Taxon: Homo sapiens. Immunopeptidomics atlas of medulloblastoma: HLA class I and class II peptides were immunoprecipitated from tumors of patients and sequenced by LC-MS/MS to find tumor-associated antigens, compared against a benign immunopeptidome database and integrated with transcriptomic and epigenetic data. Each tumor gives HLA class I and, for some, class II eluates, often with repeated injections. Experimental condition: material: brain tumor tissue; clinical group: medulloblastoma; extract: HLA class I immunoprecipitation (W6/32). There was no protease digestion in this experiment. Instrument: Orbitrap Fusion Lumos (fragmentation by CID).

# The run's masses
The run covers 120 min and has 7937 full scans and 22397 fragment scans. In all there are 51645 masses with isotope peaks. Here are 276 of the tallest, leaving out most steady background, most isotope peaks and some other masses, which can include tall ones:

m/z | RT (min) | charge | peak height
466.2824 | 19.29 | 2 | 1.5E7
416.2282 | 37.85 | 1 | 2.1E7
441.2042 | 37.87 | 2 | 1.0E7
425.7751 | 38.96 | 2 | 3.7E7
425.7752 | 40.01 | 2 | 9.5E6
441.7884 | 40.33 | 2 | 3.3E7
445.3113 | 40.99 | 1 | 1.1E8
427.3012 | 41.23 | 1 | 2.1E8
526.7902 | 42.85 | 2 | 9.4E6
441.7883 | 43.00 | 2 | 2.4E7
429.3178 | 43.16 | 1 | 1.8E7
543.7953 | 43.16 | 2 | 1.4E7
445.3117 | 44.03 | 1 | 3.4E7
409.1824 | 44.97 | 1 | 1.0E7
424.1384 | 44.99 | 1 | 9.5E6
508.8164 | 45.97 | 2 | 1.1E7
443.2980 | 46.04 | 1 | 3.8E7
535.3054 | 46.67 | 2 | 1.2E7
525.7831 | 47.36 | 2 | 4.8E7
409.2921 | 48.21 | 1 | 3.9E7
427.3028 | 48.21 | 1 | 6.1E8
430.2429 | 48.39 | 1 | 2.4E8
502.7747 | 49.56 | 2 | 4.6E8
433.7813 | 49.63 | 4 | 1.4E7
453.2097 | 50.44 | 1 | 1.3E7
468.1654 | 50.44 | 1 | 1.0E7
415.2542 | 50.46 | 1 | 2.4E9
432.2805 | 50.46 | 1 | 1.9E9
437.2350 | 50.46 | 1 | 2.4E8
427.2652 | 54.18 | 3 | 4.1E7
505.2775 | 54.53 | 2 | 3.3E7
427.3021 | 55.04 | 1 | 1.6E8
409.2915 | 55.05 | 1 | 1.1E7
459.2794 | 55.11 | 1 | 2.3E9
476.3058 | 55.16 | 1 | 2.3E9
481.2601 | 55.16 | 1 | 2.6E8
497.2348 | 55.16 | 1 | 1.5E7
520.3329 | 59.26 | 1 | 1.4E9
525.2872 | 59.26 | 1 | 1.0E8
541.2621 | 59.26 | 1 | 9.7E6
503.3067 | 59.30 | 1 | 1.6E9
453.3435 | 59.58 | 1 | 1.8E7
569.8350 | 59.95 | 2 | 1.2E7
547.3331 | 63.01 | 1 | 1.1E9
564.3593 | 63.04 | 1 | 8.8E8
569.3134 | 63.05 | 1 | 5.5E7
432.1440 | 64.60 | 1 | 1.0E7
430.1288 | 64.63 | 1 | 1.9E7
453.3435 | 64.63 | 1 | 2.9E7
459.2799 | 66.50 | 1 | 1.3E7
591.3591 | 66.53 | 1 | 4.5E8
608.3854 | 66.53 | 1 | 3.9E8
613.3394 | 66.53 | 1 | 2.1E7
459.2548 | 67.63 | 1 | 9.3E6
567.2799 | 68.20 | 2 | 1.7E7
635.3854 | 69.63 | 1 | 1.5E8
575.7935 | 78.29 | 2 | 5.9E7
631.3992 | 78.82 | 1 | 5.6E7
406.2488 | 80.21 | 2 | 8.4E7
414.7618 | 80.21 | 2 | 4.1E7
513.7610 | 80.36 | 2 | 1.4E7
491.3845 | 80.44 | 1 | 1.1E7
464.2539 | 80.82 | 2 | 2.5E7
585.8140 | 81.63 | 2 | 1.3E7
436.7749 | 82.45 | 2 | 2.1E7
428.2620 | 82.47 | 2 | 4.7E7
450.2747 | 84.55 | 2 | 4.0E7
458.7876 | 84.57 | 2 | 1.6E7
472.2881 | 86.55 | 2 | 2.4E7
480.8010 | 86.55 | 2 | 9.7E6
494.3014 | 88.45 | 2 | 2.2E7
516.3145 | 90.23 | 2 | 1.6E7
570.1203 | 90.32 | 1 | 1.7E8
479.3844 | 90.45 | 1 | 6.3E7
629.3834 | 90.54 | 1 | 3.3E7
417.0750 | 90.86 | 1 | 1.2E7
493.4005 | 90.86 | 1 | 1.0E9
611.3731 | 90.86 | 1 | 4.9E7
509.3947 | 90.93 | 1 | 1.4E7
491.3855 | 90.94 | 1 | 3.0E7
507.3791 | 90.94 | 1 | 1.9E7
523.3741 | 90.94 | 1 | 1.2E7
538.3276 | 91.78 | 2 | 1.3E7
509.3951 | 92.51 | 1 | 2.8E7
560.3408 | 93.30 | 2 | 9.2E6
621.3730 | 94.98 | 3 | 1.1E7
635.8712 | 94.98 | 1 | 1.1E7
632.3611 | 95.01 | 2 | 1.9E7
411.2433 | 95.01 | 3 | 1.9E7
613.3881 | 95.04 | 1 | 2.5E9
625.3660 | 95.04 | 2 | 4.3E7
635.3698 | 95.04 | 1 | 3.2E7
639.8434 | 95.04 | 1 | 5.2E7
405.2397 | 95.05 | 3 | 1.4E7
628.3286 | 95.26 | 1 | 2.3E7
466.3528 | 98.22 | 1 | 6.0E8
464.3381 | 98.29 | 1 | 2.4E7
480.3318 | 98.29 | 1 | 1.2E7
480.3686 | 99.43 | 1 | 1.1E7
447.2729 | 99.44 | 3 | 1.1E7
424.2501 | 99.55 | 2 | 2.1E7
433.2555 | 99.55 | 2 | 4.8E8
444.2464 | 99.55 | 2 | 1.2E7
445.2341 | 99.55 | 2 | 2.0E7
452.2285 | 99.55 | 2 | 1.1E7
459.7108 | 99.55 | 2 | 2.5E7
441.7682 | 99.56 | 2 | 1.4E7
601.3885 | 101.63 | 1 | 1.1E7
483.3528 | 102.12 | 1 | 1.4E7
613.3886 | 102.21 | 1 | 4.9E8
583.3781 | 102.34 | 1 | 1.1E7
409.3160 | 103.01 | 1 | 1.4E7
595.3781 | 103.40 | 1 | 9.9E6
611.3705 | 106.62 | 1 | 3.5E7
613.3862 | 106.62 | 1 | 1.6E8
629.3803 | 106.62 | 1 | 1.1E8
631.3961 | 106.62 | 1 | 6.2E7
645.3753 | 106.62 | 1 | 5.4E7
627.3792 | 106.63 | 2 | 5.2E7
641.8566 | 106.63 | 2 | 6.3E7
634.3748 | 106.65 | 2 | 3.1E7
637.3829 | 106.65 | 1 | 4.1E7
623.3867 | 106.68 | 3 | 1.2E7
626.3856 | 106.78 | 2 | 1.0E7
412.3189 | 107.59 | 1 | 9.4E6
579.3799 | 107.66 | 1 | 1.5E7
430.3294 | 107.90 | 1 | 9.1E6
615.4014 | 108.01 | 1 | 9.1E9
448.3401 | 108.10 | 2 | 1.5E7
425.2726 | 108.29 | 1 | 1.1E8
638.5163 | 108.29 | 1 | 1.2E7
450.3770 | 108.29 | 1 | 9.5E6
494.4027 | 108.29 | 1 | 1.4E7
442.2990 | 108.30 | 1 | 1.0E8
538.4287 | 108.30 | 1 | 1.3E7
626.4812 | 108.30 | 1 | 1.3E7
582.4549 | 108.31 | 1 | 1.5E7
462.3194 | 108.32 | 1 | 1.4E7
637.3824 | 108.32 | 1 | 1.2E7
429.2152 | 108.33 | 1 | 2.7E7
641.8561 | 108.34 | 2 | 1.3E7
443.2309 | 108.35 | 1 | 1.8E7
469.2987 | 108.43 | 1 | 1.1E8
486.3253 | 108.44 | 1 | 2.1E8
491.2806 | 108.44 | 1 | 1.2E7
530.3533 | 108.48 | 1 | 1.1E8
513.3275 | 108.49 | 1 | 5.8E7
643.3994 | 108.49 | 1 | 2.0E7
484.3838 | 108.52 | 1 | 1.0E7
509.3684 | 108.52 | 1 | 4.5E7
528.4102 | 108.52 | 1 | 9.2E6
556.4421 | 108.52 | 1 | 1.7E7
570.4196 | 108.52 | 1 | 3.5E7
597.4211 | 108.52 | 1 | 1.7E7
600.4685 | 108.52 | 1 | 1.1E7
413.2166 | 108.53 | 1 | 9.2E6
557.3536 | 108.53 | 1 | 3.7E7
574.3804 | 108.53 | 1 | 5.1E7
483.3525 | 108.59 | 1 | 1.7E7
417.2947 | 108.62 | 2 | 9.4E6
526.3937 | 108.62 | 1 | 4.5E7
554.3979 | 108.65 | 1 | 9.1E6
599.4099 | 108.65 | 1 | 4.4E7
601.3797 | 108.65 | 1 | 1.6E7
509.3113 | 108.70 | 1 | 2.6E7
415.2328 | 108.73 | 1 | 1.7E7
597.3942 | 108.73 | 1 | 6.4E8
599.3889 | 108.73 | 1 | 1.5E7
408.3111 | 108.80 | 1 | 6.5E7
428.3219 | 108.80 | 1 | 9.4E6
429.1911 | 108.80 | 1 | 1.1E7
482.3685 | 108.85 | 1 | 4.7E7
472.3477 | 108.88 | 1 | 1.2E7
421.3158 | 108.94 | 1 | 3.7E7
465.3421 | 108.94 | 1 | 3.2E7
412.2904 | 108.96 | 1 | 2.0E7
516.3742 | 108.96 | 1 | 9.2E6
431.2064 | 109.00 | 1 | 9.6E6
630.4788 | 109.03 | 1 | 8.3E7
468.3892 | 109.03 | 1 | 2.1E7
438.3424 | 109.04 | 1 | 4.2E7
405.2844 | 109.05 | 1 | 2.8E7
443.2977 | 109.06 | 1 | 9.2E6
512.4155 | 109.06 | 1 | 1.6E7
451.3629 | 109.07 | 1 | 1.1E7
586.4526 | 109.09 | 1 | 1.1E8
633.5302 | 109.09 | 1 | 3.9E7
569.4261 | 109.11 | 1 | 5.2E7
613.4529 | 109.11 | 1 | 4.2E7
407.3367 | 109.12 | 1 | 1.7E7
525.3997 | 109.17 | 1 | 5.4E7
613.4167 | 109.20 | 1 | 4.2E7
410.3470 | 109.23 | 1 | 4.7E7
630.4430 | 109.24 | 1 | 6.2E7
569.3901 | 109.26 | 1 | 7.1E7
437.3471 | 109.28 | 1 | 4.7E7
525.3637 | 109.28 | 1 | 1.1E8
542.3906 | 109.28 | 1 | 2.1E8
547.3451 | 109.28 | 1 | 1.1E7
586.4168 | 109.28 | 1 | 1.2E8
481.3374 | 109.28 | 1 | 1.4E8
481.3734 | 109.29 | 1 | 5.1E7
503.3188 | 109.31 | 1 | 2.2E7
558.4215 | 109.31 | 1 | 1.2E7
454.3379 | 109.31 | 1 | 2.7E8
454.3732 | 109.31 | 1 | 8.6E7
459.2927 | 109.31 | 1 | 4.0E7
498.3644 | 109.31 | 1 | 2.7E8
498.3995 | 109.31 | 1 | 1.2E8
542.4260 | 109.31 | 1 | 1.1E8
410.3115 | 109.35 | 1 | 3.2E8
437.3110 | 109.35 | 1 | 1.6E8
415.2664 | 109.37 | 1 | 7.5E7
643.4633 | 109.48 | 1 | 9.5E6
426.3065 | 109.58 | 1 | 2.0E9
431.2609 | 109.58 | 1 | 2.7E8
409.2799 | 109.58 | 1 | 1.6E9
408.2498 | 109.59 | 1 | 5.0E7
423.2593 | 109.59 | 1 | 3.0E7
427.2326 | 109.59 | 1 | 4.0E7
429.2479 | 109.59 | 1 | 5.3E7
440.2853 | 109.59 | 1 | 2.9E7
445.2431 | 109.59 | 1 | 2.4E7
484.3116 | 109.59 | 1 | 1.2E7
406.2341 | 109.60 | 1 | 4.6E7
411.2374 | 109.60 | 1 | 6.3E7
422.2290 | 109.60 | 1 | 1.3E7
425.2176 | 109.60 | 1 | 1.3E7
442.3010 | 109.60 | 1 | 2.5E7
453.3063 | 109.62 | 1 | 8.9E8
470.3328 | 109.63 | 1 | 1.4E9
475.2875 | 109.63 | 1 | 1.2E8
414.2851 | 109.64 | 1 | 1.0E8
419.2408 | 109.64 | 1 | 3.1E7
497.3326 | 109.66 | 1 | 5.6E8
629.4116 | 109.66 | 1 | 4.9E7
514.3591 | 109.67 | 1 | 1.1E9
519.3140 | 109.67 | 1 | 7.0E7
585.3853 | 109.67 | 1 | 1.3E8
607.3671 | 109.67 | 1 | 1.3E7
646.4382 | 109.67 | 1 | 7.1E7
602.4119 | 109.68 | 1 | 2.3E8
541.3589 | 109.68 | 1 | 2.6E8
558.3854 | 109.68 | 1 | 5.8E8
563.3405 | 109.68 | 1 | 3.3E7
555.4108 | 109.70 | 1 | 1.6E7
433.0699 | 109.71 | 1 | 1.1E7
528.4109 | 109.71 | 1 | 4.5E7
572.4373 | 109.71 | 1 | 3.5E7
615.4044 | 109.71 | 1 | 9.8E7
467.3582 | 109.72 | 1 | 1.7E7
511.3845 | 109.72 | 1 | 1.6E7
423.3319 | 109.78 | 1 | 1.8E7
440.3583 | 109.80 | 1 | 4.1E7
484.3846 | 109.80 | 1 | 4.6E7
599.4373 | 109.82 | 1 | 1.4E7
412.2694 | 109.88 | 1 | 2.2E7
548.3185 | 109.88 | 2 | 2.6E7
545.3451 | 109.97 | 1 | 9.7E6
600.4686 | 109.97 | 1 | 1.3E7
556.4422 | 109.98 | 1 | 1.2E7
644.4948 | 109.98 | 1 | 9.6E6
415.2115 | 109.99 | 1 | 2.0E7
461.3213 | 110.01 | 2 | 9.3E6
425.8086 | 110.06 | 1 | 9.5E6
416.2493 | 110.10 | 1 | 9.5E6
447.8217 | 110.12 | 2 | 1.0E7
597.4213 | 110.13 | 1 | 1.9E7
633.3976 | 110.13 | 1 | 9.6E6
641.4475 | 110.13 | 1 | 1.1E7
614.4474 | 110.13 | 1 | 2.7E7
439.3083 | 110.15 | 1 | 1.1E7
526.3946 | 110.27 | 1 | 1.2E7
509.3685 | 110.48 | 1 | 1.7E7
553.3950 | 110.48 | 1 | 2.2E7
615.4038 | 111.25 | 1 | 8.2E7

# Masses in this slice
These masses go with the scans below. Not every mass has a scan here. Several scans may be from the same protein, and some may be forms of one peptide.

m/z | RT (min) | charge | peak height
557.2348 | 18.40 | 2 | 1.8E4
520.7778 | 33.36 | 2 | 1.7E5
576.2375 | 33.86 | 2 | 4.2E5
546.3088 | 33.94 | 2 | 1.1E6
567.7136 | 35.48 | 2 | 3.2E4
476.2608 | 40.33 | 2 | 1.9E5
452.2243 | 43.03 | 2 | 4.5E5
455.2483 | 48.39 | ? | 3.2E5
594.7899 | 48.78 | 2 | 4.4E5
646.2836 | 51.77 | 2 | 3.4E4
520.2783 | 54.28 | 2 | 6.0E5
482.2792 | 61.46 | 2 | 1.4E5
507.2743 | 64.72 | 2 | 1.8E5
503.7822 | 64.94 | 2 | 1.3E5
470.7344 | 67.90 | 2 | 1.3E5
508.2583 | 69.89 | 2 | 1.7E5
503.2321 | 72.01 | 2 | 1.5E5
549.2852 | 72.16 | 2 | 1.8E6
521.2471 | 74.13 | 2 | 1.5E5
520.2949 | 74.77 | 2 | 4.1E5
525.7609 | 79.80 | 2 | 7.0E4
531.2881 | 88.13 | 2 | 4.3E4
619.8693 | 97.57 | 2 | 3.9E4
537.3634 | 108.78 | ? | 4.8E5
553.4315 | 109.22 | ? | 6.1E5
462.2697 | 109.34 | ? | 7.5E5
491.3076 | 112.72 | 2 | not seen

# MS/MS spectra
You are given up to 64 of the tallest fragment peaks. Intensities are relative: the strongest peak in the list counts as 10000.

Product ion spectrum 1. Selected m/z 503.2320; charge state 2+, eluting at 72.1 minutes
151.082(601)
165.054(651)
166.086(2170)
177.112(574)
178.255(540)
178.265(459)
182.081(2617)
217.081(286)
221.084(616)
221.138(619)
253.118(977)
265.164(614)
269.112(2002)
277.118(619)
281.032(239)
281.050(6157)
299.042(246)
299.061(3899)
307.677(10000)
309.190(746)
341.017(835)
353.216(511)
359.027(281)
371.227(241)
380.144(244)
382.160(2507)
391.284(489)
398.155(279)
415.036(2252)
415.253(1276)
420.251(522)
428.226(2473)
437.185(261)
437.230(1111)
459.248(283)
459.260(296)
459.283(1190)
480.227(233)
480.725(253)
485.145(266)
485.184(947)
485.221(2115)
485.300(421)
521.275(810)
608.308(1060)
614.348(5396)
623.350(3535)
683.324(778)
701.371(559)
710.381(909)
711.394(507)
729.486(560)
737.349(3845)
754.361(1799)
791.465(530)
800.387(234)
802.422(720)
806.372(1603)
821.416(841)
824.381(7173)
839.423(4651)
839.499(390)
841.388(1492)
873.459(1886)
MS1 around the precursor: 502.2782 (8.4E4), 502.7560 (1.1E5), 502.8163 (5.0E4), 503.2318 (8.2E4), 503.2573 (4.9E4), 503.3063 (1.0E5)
Best match: FPYLSESY
Confidence in the match: 0.99
Runners-up: none in contention
From: N-acetyl-D-glucosamine kinase (NAGK, Q9UJ70)
Ions assigned: y1 at 182.081, y2 at 269.112, y3-H2O at 380.144, y3 at 398.155, y4 at 485.184, b4 at 521.275, b5 at 608.308, b6 at 737.349, b7-H2O at 806.372, b7 at 824.381
Probably co-isolated: NPVQALSEF (2+), giving y1 at 166.086, y3 at 382.160, b6 at 623.350, b7 at 710.381, b8 at 839.423

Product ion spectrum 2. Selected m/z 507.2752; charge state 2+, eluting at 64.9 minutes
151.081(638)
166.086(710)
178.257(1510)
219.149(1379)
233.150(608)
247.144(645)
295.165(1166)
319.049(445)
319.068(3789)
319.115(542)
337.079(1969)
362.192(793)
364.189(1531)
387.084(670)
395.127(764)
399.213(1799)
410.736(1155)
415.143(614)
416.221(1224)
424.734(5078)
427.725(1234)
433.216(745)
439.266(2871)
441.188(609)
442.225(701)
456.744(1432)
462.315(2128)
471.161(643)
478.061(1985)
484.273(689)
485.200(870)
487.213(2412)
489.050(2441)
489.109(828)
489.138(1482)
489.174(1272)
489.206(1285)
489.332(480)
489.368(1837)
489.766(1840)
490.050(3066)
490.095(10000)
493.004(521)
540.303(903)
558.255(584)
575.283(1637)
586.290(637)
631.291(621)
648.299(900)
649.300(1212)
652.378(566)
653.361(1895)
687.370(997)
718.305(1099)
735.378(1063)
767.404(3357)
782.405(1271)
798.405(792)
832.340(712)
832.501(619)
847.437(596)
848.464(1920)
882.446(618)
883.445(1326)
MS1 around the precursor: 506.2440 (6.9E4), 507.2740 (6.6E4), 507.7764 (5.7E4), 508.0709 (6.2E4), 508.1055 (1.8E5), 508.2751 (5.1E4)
Best match: VFDNVGHLI
Confidence in the match: 0.90
Runners-up: none in contention
From: SHC-transforming protein 4 (SHC4, Q6S5L8)
Ions assigned: a2 at 219.149, b2 at 247.144, b8-NH3^2 at 433.216, y4 at 439.266, b5-NH3 at 558.255, b5 at 575.283, y6 at 652.378, y7 at 767.404, b8 at 882.446

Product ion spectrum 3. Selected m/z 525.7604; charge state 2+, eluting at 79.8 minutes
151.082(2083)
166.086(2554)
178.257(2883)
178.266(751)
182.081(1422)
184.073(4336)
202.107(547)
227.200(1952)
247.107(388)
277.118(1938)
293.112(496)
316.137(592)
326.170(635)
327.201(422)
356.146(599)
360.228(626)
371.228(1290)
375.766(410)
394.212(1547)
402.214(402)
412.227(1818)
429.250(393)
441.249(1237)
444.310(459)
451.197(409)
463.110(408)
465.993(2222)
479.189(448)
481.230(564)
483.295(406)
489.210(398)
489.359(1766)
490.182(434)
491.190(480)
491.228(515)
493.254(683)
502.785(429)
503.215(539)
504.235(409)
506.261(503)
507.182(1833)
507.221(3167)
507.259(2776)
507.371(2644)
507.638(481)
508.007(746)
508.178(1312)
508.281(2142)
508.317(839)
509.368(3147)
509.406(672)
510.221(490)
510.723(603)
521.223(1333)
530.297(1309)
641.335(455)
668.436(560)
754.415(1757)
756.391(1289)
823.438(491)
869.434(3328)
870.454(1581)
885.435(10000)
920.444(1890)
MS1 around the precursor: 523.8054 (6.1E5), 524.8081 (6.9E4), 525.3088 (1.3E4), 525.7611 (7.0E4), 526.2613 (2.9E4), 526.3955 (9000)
Best match: LPFATPEEF
Confidence in the match: 0.98
Runners-up: none in contention
From: Bifunctional polynucleotide phosphatase/kinase (PNKP, Q96T60)
Ions assigned: y1 at 166.086, y2-H2O at 277.118, internal PEE at 356.146, b4 at 429.250, y4-H2O at 503.215, y4 at 521.223, b5 at 530.297, b7 at 756.391, b8 at 885.435

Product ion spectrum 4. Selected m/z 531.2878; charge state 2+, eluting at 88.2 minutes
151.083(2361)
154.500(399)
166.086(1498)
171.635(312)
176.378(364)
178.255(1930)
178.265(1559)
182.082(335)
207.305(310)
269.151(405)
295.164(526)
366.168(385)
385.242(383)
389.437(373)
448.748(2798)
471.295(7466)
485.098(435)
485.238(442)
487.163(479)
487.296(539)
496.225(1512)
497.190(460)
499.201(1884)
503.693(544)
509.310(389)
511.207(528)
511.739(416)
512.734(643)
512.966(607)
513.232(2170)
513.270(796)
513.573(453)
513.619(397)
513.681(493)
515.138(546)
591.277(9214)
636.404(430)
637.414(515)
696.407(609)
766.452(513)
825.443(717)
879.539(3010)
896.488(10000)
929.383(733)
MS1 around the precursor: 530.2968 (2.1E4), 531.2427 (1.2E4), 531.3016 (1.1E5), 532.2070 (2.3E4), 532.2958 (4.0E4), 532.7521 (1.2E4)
Best match: FPLIPQEAF
Confidence in the match: 0.99
Runners-up: none in contention
From: Cap-specific mRNA (nucleoside-2'-O-)-methyltransferase 2 (CMTR2, Q8IYT2)
Ions assigned: y1 at 166.086, y3 at 366.168, b4 at 471.295, y5 at 591.277, b6 at 696.407, b7 at 825.443, b8 at 896.488

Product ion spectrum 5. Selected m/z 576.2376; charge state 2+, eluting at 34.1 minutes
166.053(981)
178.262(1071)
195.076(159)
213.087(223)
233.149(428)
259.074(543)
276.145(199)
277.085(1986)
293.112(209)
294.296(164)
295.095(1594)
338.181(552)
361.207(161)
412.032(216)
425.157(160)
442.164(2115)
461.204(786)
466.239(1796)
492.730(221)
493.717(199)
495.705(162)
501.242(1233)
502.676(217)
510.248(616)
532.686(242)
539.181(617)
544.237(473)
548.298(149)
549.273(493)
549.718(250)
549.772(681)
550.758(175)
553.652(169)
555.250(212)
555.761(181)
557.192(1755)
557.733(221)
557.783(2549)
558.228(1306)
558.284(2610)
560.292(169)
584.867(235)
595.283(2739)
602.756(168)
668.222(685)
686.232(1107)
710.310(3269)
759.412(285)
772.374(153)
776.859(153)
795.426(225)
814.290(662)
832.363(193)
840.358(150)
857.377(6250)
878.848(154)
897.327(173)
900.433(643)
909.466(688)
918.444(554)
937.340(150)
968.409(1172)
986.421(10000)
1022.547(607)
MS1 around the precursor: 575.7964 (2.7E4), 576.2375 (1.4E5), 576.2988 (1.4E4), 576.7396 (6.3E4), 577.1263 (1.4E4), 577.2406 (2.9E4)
Best match: HVTQEDFEM[+15.9949]
Confidence in the match: 0.99
Runners-up: none in contention
From: 26S proteasome regulatory subunit 8 (PSMC5, P62195)
Ions assigned: y1 at 166.053, y2-H2O at 277.085, y2 at 295.095, b3 at 338.181, y3 at 442.164, b4 at 466.239, b8^2 at 493.717, y4-H2O at 539.181, precursor-CH4SO^2 at 544.237, y4 at 557.192, b5 at 595.283, y5-H2O at 668.222, y5 at 686.232, b6 at 710.310, y6 at 814.290, b7-NH3 at 840.358, b7 at 857.377, y7-H2O at 897.327, b8-H2O at 968.409, b8 at 986.421

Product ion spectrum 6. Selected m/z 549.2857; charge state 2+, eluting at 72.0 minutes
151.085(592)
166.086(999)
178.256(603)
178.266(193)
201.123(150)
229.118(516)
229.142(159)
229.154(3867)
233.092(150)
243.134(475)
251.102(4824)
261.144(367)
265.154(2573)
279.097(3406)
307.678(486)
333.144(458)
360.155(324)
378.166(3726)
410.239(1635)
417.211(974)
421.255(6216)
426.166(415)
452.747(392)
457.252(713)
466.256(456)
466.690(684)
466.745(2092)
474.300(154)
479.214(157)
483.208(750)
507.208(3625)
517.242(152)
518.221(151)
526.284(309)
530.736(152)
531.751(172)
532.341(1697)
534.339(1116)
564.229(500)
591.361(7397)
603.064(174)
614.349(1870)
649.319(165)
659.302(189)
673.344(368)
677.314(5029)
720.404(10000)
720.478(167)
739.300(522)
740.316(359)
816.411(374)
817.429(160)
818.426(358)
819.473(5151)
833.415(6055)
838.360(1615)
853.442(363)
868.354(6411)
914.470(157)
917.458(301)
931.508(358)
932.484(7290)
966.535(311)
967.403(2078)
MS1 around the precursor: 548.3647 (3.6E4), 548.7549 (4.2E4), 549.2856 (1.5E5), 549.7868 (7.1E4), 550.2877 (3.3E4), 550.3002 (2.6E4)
Best match: DYVEGLRVF
Confidence in the match: 0.99
Runners-up: none in contention
From: Myosin light polypeptide 6 (MYL6, P60660)
Ions assigned: y1 at 166.086, internal VE-CO at 201.123, internal VE at 229.118, a2 at 251.102, y2 at 265.154, b2 at 279.097, b3-H2O at 360.155, b3 at 378.166, y7^2 at 410.239, b7^2 at 417.211, y3 at 421.255, b8^2 at 466.745, a4 at 479.214, b4 at 507.208, y4 at 534.339, b5 at 564.229, y5 at 591.361, a6 at 649.319, b6-H2O at 659.302, b6 at 677.314, y6 at 720.404, y7 at 819.473, b7 at 833.415, b8-H2O at 914.470, b8 at 932.484
Probably co-isolated: FYDPDTVEL (2+), giving y2 at 261.144, b3 at 426.166, y6 at 673.344, b7 at 838.360, b8 at 967.403

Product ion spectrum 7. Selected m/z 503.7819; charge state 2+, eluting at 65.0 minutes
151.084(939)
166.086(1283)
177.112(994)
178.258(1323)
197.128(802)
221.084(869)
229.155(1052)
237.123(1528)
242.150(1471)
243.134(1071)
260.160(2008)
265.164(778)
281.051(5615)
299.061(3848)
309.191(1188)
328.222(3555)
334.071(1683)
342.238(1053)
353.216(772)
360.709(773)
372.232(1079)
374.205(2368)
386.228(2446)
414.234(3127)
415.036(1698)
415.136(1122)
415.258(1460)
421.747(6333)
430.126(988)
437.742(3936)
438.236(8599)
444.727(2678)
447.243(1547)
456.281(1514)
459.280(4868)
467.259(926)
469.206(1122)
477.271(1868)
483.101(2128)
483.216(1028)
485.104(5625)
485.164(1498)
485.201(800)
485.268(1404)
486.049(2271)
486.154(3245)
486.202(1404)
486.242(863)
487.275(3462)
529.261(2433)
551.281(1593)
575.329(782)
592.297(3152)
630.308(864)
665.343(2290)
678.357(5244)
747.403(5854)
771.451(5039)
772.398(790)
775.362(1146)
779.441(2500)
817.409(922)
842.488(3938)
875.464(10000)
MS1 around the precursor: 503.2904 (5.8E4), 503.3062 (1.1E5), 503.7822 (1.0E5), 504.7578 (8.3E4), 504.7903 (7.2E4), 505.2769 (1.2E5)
Best match: LPEPNPVQI
Confidence in the match: 0.70
Runners-up: LQKDYVQL - 0.20
From: Ribonucleoprotein PTB-binding 2 (RAVER2, Q9HCJ3), if the peptide is right
Ions assigned for the leading candidate: y2-H2O at 242.150, y2-NH3 at 243.134, y2 at 260.160, y4 at 456.281, b5 at 551.281, b7 at 747.403, b8 at 875.464

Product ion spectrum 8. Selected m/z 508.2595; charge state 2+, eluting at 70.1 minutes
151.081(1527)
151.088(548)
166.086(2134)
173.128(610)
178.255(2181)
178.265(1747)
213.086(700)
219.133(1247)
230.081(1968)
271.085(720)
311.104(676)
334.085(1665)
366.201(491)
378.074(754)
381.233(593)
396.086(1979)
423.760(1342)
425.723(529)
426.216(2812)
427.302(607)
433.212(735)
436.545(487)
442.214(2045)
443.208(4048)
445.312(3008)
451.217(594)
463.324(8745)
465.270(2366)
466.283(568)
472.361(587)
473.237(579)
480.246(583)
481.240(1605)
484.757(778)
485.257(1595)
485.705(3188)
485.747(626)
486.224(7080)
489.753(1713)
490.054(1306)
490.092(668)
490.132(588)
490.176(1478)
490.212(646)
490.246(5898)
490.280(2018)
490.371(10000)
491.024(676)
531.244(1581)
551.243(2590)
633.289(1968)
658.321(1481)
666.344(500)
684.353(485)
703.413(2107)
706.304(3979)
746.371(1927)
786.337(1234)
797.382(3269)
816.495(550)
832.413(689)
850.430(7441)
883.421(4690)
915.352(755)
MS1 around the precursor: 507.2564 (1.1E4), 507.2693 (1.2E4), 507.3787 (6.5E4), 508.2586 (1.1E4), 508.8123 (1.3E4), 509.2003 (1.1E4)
Best match: DYGSKVSLF
Confidence in the match: 0.80
Runners-up: something else - 0.20
From: Translation initiation factor eIF2B subunit delta (EIF2B4, Q9UI10), if the peptide is right
Ions assigned: y1 at 166.086, y3 at 366.201, b8^2 at 425.723, y4 at 465.270, b5 at 551.243, b6-NH3 at 633.289, b8-H2O at 832.413, b8 at 850.430

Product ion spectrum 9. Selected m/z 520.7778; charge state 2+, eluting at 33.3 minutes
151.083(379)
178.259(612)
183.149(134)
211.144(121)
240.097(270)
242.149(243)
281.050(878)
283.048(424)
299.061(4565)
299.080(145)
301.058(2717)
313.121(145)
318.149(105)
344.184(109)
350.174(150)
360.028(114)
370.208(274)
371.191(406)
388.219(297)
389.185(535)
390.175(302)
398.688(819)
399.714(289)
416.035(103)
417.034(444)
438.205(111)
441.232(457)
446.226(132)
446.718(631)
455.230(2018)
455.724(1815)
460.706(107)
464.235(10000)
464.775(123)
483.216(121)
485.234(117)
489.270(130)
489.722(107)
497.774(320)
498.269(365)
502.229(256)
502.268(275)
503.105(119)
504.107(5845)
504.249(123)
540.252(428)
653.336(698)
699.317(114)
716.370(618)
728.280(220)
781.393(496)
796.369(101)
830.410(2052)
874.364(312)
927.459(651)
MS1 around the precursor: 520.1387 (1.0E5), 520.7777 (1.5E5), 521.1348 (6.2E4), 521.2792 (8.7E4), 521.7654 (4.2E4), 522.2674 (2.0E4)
Best match: IPNGRDQQL
Confidence in the match: 0.99
Runners-up: none in contention
From: PX domain-containing protein 1 (PXDC1, Q5TGL8)
Ions assigned: a2 at 183.149, b2 at 211.144, y2-H2O at 242.149, y6-NH3^2 at 350.174, y3-H2O at 370.208, y3-NH3 at 371.191, y3 at 388.219, b8-H2O^2 at 446.226, b8-NH3^2 at 446.718, b8^2 at 455.230, y8-NH3^2 at 455.724, y8^2 at 464.235, y4-H2O at 485.234, internal PNGRD at 540.252, b6 at 653.336, y6 at 716.370, b7 at 781.393, y7 at 830.410, y8 at 927.459

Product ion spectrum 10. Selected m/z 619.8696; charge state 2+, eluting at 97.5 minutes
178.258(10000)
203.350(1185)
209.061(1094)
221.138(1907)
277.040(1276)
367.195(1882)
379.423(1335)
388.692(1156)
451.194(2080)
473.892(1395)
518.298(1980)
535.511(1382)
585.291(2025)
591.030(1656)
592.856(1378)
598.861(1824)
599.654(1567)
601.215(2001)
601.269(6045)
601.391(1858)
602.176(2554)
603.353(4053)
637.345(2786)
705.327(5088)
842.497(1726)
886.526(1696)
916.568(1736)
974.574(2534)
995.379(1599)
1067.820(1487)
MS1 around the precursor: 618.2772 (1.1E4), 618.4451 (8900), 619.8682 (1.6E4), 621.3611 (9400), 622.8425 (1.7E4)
Best match: unidentified

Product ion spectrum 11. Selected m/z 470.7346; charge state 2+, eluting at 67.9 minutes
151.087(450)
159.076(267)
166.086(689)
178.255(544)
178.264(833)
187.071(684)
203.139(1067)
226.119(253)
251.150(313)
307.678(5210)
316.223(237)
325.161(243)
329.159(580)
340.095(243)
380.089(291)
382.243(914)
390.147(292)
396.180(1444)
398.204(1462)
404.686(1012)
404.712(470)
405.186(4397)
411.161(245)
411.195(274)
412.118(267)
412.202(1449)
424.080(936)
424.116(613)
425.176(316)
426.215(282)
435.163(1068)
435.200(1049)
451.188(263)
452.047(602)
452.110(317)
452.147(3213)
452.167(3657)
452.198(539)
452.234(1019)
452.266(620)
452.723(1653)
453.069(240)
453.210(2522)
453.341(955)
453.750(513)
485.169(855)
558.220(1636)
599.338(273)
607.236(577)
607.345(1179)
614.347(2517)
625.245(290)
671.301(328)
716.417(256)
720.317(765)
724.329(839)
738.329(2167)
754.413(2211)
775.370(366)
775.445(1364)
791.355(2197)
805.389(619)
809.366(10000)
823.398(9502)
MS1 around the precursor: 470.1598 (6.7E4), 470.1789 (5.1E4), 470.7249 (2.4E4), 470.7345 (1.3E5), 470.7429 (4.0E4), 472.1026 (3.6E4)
Best match: EPDPADLAL
Confidence in the match: 0.95
Runners-up: none in contention
From: Hepatic leukemia factor (HLF, Q16534) (or a close relative)
Ions assigned: y2 at 203.139, y3 at 316.223, y6 at 599.338, b6-H2O at 607.236, b6 at 625.245, b7-H2O at 720.317, b7 at 738.329, b8-H2O at 791.355, b8 at 809.366

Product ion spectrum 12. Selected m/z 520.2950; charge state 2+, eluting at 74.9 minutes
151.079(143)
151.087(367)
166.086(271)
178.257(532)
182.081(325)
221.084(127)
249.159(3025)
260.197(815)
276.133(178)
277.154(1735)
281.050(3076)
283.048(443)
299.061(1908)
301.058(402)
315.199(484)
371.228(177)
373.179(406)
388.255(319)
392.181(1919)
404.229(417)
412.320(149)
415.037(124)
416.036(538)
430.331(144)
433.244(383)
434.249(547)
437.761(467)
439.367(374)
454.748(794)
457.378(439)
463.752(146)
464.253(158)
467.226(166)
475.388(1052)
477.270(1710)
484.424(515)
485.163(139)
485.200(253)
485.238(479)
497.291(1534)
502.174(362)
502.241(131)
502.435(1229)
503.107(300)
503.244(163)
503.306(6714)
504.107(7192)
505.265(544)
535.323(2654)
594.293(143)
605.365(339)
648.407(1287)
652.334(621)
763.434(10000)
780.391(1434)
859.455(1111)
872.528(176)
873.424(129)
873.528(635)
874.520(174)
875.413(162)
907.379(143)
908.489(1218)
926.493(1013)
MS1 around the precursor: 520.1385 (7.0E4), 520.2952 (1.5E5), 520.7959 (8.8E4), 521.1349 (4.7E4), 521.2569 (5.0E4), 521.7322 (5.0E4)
Best match: IYDIFQKL
Confidence in the match: 0.99
Runners-up: none in contention
From: Eukaryotic initiation factor 4A-I (EIF4A1, P60842)
Ions assigned: a2 at 249.159, y2 at 260.197, internal FQ at 276.133, b2 at 277.154, y3-NH3 at 371.228, y3 at 388.255, b3 at 392.181, internal FQK at 404.229, b7^2 at 454.748, y7^2 at 463.752, y7^2 iso1 at 464.253, a4 at 477.270, b4 at 505.265, y4 at 535.323, y5 at 648.407, b5 at 652.334, y6 at 763.434, b6 at 780.391, b7 at 908.489, y7 at 926.493

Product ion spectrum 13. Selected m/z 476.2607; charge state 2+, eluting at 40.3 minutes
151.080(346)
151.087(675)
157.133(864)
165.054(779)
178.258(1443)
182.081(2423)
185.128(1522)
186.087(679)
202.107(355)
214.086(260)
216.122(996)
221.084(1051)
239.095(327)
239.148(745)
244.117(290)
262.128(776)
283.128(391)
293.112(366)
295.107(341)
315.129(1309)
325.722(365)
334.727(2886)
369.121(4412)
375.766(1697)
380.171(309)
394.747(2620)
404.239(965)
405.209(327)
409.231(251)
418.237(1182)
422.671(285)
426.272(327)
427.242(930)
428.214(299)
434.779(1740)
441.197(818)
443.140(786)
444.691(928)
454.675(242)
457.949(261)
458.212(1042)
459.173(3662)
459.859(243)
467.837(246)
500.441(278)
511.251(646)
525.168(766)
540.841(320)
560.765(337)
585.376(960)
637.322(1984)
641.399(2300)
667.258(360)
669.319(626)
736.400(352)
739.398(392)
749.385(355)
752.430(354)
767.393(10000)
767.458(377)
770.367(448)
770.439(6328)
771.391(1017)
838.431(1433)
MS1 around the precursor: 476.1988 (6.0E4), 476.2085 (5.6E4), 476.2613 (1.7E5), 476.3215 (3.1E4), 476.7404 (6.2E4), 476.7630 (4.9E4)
Best match: IAGSKALEY
Confidence in the match: 0.98
Runners-up: none in contention
From: Liprin-beta-1 (PPFIBP1, Q86W92)
Ions assigned: a2 at 157.133, y1 at 182.081, b2 at 185.128, y2-H2O at 293.112, b7 at 641.399, y7-H2O at 749.385, b8-H2O at 752.430, y7 at 767.393, b8 at 770.439, y8 at 838.431

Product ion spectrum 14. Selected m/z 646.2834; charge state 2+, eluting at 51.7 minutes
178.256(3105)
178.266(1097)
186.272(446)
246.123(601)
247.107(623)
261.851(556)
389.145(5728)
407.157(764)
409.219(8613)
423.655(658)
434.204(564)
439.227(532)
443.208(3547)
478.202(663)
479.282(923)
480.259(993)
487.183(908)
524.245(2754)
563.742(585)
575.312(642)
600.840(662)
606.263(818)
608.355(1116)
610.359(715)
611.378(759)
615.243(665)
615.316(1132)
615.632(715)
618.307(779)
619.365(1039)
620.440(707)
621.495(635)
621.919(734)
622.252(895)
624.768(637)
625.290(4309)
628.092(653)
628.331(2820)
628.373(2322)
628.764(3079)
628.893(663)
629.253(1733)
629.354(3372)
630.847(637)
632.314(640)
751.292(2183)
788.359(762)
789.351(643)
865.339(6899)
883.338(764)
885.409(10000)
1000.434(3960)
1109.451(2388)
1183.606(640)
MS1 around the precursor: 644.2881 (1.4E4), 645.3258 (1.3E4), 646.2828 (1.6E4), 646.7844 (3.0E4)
Best match: QYDPYTDSRF
Confidence in the match: 0.99
Runners-up: none in contention
From: Neuron navigator 2 (NAV2, Q8IVL1)
Ions assigned: b3-H2O at 389.145, b3 at 407.157, y3 at 409.219, y7-H2O^2 at 434.204, y7^2 at 443.208, b4-NH3 at 487.183, y4 at 524.245, b9^2 at 563.742, y5 at 625.290, b6-NH3 at 751.292, y6 at 788.359, b7-H2O at 865.339, b7 at 883.338, y7 at 885.409, y8 at 1000.434, b9-NH3 at 1109.451

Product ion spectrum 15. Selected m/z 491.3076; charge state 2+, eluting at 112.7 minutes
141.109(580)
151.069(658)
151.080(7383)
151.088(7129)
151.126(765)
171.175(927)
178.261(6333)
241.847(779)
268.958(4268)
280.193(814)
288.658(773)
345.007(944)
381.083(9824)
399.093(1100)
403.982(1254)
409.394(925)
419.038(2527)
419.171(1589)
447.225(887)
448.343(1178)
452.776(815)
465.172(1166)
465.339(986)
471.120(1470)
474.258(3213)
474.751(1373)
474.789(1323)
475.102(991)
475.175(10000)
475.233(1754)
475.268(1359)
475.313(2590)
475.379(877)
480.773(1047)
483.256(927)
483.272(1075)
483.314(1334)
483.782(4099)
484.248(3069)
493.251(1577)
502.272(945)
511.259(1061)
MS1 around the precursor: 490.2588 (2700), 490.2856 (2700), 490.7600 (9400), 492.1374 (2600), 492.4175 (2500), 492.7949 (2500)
Best match: unassigned

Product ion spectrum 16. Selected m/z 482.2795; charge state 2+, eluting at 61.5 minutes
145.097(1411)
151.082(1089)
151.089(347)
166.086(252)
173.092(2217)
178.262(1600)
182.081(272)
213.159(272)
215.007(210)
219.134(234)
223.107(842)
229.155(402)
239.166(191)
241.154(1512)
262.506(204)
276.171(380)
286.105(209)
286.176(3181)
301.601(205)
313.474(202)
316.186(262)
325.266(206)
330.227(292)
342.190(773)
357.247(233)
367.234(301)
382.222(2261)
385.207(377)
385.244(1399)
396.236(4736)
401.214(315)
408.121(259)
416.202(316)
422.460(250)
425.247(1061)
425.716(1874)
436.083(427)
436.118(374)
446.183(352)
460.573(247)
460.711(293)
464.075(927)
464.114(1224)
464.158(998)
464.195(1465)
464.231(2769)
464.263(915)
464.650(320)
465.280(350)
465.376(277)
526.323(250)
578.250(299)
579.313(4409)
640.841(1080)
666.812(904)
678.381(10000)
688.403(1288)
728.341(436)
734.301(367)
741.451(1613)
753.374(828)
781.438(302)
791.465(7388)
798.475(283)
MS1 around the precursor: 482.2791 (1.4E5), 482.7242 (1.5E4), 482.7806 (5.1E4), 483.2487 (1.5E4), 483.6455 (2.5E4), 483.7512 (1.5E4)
Best match: TAIVDKIGF
Confidence in the match: 0.99
Runners-up: none in contention
From: Importin-7 (IPO7, O95373)
Ions assigned: a2 at 145.097, y1 at 166.086, b2 at 173.092, internal IV at 213.159, y2 at 223.107, b3 at 286.176, a4 at 357.247, b4-H2O at 367.234, b4 at 385.244, y7^2 at 396.236, y5 at 579.313, y6 at 678.381, b7 at 741.451, b8-NH3 at 781.438, y7 at 791.465, b8 at 798.475

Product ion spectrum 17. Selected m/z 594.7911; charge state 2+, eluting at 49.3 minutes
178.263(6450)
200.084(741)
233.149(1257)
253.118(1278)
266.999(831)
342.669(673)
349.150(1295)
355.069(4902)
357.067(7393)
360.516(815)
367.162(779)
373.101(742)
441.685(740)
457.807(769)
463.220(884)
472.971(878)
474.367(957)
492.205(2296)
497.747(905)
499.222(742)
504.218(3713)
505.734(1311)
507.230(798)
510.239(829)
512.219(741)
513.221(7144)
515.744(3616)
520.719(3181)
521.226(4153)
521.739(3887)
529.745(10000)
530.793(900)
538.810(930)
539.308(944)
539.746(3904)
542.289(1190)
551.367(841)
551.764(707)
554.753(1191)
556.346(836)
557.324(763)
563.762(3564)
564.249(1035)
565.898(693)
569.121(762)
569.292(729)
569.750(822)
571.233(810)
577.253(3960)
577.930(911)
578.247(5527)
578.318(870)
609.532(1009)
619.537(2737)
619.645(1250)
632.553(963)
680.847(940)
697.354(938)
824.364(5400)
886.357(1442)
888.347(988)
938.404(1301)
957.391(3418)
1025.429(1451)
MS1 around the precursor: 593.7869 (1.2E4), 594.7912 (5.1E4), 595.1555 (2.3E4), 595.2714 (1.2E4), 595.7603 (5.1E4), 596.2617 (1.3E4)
Best match: unknown

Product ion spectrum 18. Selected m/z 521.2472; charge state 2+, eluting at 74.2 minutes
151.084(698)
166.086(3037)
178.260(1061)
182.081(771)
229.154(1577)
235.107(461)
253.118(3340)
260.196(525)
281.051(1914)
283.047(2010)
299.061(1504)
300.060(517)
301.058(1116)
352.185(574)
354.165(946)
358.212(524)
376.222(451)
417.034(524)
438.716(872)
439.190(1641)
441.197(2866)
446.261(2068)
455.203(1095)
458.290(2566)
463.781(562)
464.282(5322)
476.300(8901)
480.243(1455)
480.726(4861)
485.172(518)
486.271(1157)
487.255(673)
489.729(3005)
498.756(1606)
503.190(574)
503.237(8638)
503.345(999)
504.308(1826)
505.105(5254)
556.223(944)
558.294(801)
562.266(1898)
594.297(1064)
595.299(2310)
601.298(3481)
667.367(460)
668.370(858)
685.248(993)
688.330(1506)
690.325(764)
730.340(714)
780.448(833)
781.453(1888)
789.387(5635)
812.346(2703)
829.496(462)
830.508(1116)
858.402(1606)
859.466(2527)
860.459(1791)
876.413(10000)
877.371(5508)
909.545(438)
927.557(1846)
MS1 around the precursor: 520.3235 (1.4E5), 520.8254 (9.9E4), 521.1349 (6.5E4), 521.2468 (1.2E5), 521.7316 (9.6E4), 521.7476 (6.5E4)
Best match: FPQLDSTSF
Confidence in the match: 0.99
Runners-up: none in contention
From: Fatty acid synthase (FASN, P49327)
Ions assigned: y1 at 166.086, y2-H2O at 235.107, y2 at 253.118, y3 at 354.165, y4 at 441.197, b4 at 486.271, y5 at 556.223, b5 at 601.298, b6 at 688.330, b8-H2O at 858.402, b8 at 876.413
Probably co-isolated: FPIEAGDM[+15.9949]F (2+), giving b3 at 358.212, y4 at 485.172, b4 at 487.255, b5 at 558.294, y6 at 685.248, b7 at 730.340, b8 at 877.371

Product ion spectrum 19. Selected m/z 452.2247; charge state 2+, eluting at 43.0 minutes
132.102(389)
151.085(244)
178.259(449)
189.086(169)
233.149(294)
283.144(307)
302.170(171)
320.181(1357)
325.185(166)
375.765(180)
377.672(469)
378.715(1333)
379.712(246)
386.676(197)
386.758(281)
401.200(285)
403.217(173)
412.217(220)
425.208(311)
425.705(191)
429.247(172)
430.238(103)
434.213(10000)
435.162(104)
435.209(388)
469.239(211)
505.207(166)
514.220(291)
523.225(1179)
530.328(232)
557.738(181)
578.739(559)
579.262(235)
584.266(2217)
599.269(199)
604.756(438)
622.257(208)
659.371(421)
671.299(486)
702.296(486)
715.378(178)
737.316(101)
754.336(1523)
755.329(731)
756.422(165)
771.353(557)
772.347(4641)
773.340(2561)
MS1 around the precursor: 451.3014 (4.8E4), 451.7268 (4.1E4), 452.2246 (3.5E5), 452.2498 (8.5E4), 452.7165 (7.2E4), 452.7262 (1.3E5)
Best match: LPNSGDSTL
Confidence in the match: 0.99
Runners-up: none in contention
From: DDB1- and CUL4-associated factor 8 (DCAF8, Q5TAQ9)
Ions assigned: y1 at 132.102, internal ST at 189.086, y2 at 233.149, y3-H2O at 302.170, y3 at 320.181, b3 at 325.185, b4 at 412.217, y4 at 435.209, b5 at 469.239, y6 at 579.262, b6 at 584.266, b7 at 671.299, b8-H2O at 754.336, b8 at 772.347

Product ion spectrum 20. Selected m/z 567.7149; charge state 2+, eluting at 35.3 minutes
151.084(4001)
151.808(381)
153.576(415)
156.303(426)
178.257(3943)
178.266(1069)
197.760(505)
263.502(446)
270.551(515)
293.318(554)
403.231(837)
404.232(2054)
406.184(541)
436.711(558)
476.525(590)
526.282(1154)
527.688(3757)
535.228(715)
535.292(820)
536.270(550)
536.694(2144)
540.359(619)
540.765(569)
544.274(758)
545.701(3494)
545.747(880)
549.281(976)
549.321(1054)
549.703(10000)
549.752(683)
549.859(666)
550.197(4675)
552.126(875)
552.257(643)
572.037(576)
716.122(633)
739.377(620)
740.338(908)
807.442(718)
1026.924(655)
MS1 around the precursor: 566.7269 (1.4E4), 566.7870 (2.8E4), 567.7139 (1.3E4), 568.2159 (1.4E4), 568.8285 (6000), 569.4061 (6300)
Best match: not identified

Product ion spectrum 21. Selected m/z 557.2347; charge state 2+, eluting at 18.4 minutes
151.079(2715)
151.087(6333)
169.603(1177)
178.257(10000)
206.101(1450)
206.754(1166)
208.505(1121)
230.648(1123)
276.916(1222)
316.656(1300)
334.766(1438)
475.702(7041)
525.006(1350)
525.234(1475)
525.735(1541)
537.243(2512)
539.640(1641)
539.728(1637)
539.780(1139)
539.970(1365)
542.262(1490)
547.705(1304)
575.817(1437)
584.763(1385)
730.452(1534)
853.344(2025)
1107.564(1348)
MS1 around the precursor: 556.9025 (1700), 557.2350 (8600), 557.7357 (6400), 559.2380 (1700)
Best match: no reliable match

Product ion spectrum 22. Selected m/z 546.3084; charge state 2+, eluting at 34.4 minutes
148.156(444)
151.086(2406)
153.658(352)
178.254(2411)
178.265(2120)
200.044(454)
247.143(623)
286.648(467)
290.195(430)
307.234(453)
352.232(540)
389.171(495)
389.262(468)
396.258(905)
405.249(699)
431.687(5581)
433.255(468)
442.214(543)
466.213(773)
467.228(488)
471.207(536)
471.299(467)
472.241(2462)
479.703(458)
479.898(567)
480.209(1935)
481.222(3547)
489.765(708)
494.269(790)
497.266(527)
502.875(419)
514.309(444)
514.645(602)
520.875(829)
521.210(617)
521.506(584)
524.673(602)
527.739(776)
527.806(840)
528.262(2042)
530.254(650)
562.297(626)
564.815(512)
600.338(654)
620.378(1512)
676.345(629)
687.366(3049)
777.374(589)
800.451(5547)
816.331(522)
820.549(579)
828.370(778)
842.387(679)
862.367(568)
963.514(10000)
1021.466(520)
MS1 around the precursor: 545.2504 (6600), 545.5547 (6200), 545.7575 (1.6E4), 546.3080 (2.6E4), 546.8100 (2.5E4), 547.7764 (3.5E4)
Best match: KYISKPENL
Confidence in the match: 0.99
Runners-up: none in contention
From: Calcium-binding protein 39-like (CAB39L, Q9H9S4) (or a close relative)
Ions assigned: b3 at 405.249, y4 at 472.241, y5 at 600.338, b5 at 620.378, y6 at 687.366, y7 at 800.451, y8 at 963.514

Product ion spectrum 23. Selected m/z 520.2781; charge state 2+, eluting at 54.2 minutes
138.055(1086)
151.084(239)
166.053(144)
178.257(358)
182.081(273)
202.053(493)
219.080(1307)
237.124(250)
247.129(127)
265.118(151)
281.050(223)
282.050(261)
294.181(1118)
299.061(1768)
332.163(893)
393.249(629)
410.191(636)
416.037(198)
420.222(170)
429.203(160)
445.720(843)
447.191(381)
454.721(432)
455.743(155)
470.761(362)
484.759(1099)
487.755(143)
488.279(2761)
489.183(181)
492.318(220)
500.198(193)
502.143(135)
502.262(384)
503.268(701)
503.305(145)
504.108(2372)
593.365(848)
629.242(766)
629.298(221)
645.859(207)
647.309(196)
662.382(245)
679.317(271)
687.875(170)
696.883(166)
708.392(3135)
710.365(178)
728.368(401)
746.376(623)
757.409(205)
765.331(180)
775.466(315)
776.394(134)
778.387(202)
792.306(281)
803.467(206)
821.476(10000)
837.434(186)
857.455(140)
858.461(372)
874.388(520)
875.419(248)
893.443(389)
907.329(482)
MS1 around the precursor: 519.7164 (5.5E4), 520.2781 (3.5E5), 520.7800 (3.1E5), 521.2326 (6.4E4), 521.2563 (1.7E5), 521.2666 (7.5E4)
Best match: AM[+15.9949]LDTVVFK
Confidence in the match: 0.99
Runners-up: none in contention
From: 26S proteasome non-ATPase regulatory subunit 14 (PSMD14, O00487)
Ions assigned: b2 at 219.080, y2 at 294.181, b3 at 332.163, y3 at 393.249, b4 at 447.191, y8^2 at 484.759, precursor-CH4SO^2 at 488.279, y4 at 492.318, y5 at 593.365, b6-H2O at 629.298, b6 at 647.309, y6 at 708.392, b7-H2O at 728.368, b7 at 746.376, y7-H2O at 803.467, y7 at 821.476, b8 at 893.443

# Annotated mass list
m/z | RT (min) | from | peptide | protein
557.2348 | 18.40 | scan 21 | unlabelled | -
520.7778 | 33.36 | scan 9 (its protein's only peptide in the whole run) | IPNGRDQQL | PXDC1 (rests on one peptide)
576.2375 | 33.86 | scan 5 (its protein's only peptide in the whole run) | HVTQEDFEM[+15.9949] | PSMC5 (rests on one peptide)
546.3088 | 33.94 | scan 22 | KYISKPENL | CAB39L (or a close relative)
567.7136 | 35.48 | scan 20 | unlabelled | -
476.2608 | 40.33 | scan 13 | IAGSKALEY | PPFIBP1
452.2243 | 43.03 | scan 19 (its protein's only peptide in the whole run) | LPNSGDSTL | DCAF8 (rests on one peptide)
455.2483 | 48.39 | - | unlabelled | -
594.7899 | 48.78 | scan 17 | unlabelled | -
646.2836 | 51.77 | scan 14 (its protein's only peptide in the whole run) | QYDPYTDSRF | NAV2 (rests on one peptide)
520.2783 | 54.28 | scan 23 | AM[+15.9949]LDTVVFK | PSMD14
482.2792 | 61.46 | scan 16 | TAIVDKIGF | IPO7
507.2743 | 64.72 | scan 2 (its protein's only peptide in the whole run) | VFDNVGHLI | SHC4 (rests on one peptide)
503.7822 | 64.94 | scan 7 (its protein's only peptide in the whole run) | LPEPNPVQI (uncertain) | RAVER2, if the peptide is right (rests on one peptide)
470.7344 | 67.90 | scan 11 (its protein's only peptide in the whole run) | EPDPADLAL | HLF (or a close relative) (rests on one peptide)
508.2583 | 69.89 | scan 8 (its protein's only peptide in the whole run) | DYGSKVSLF (uncertain) | EIF2B4, if the peptide is right (rests on one peptide)
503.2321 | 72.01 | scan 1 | FPYLSESY | NAGK
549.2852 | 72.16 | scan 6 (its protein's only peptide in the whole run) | DYVEGLRVF | MYL6 (rests on one peptide)
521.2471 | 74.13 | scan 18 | FPQLDSTSF | FASN
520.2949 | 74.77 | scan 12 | IYDIFQKL | EIF4A1
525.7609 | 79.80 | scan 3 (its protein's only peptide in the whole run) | LPFATPEEF | PNKP (rests on one peptide)
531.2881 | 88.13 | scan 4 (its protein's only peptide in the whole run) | FPLIPQEAF | CMTR2 (rests on one peptide)
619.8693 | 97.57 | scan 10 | unlabelled | -
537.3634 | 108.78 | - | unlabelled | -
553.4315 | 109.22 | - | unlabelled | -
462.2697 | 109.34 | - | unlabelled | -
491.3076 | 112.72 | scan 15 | unlabelled | -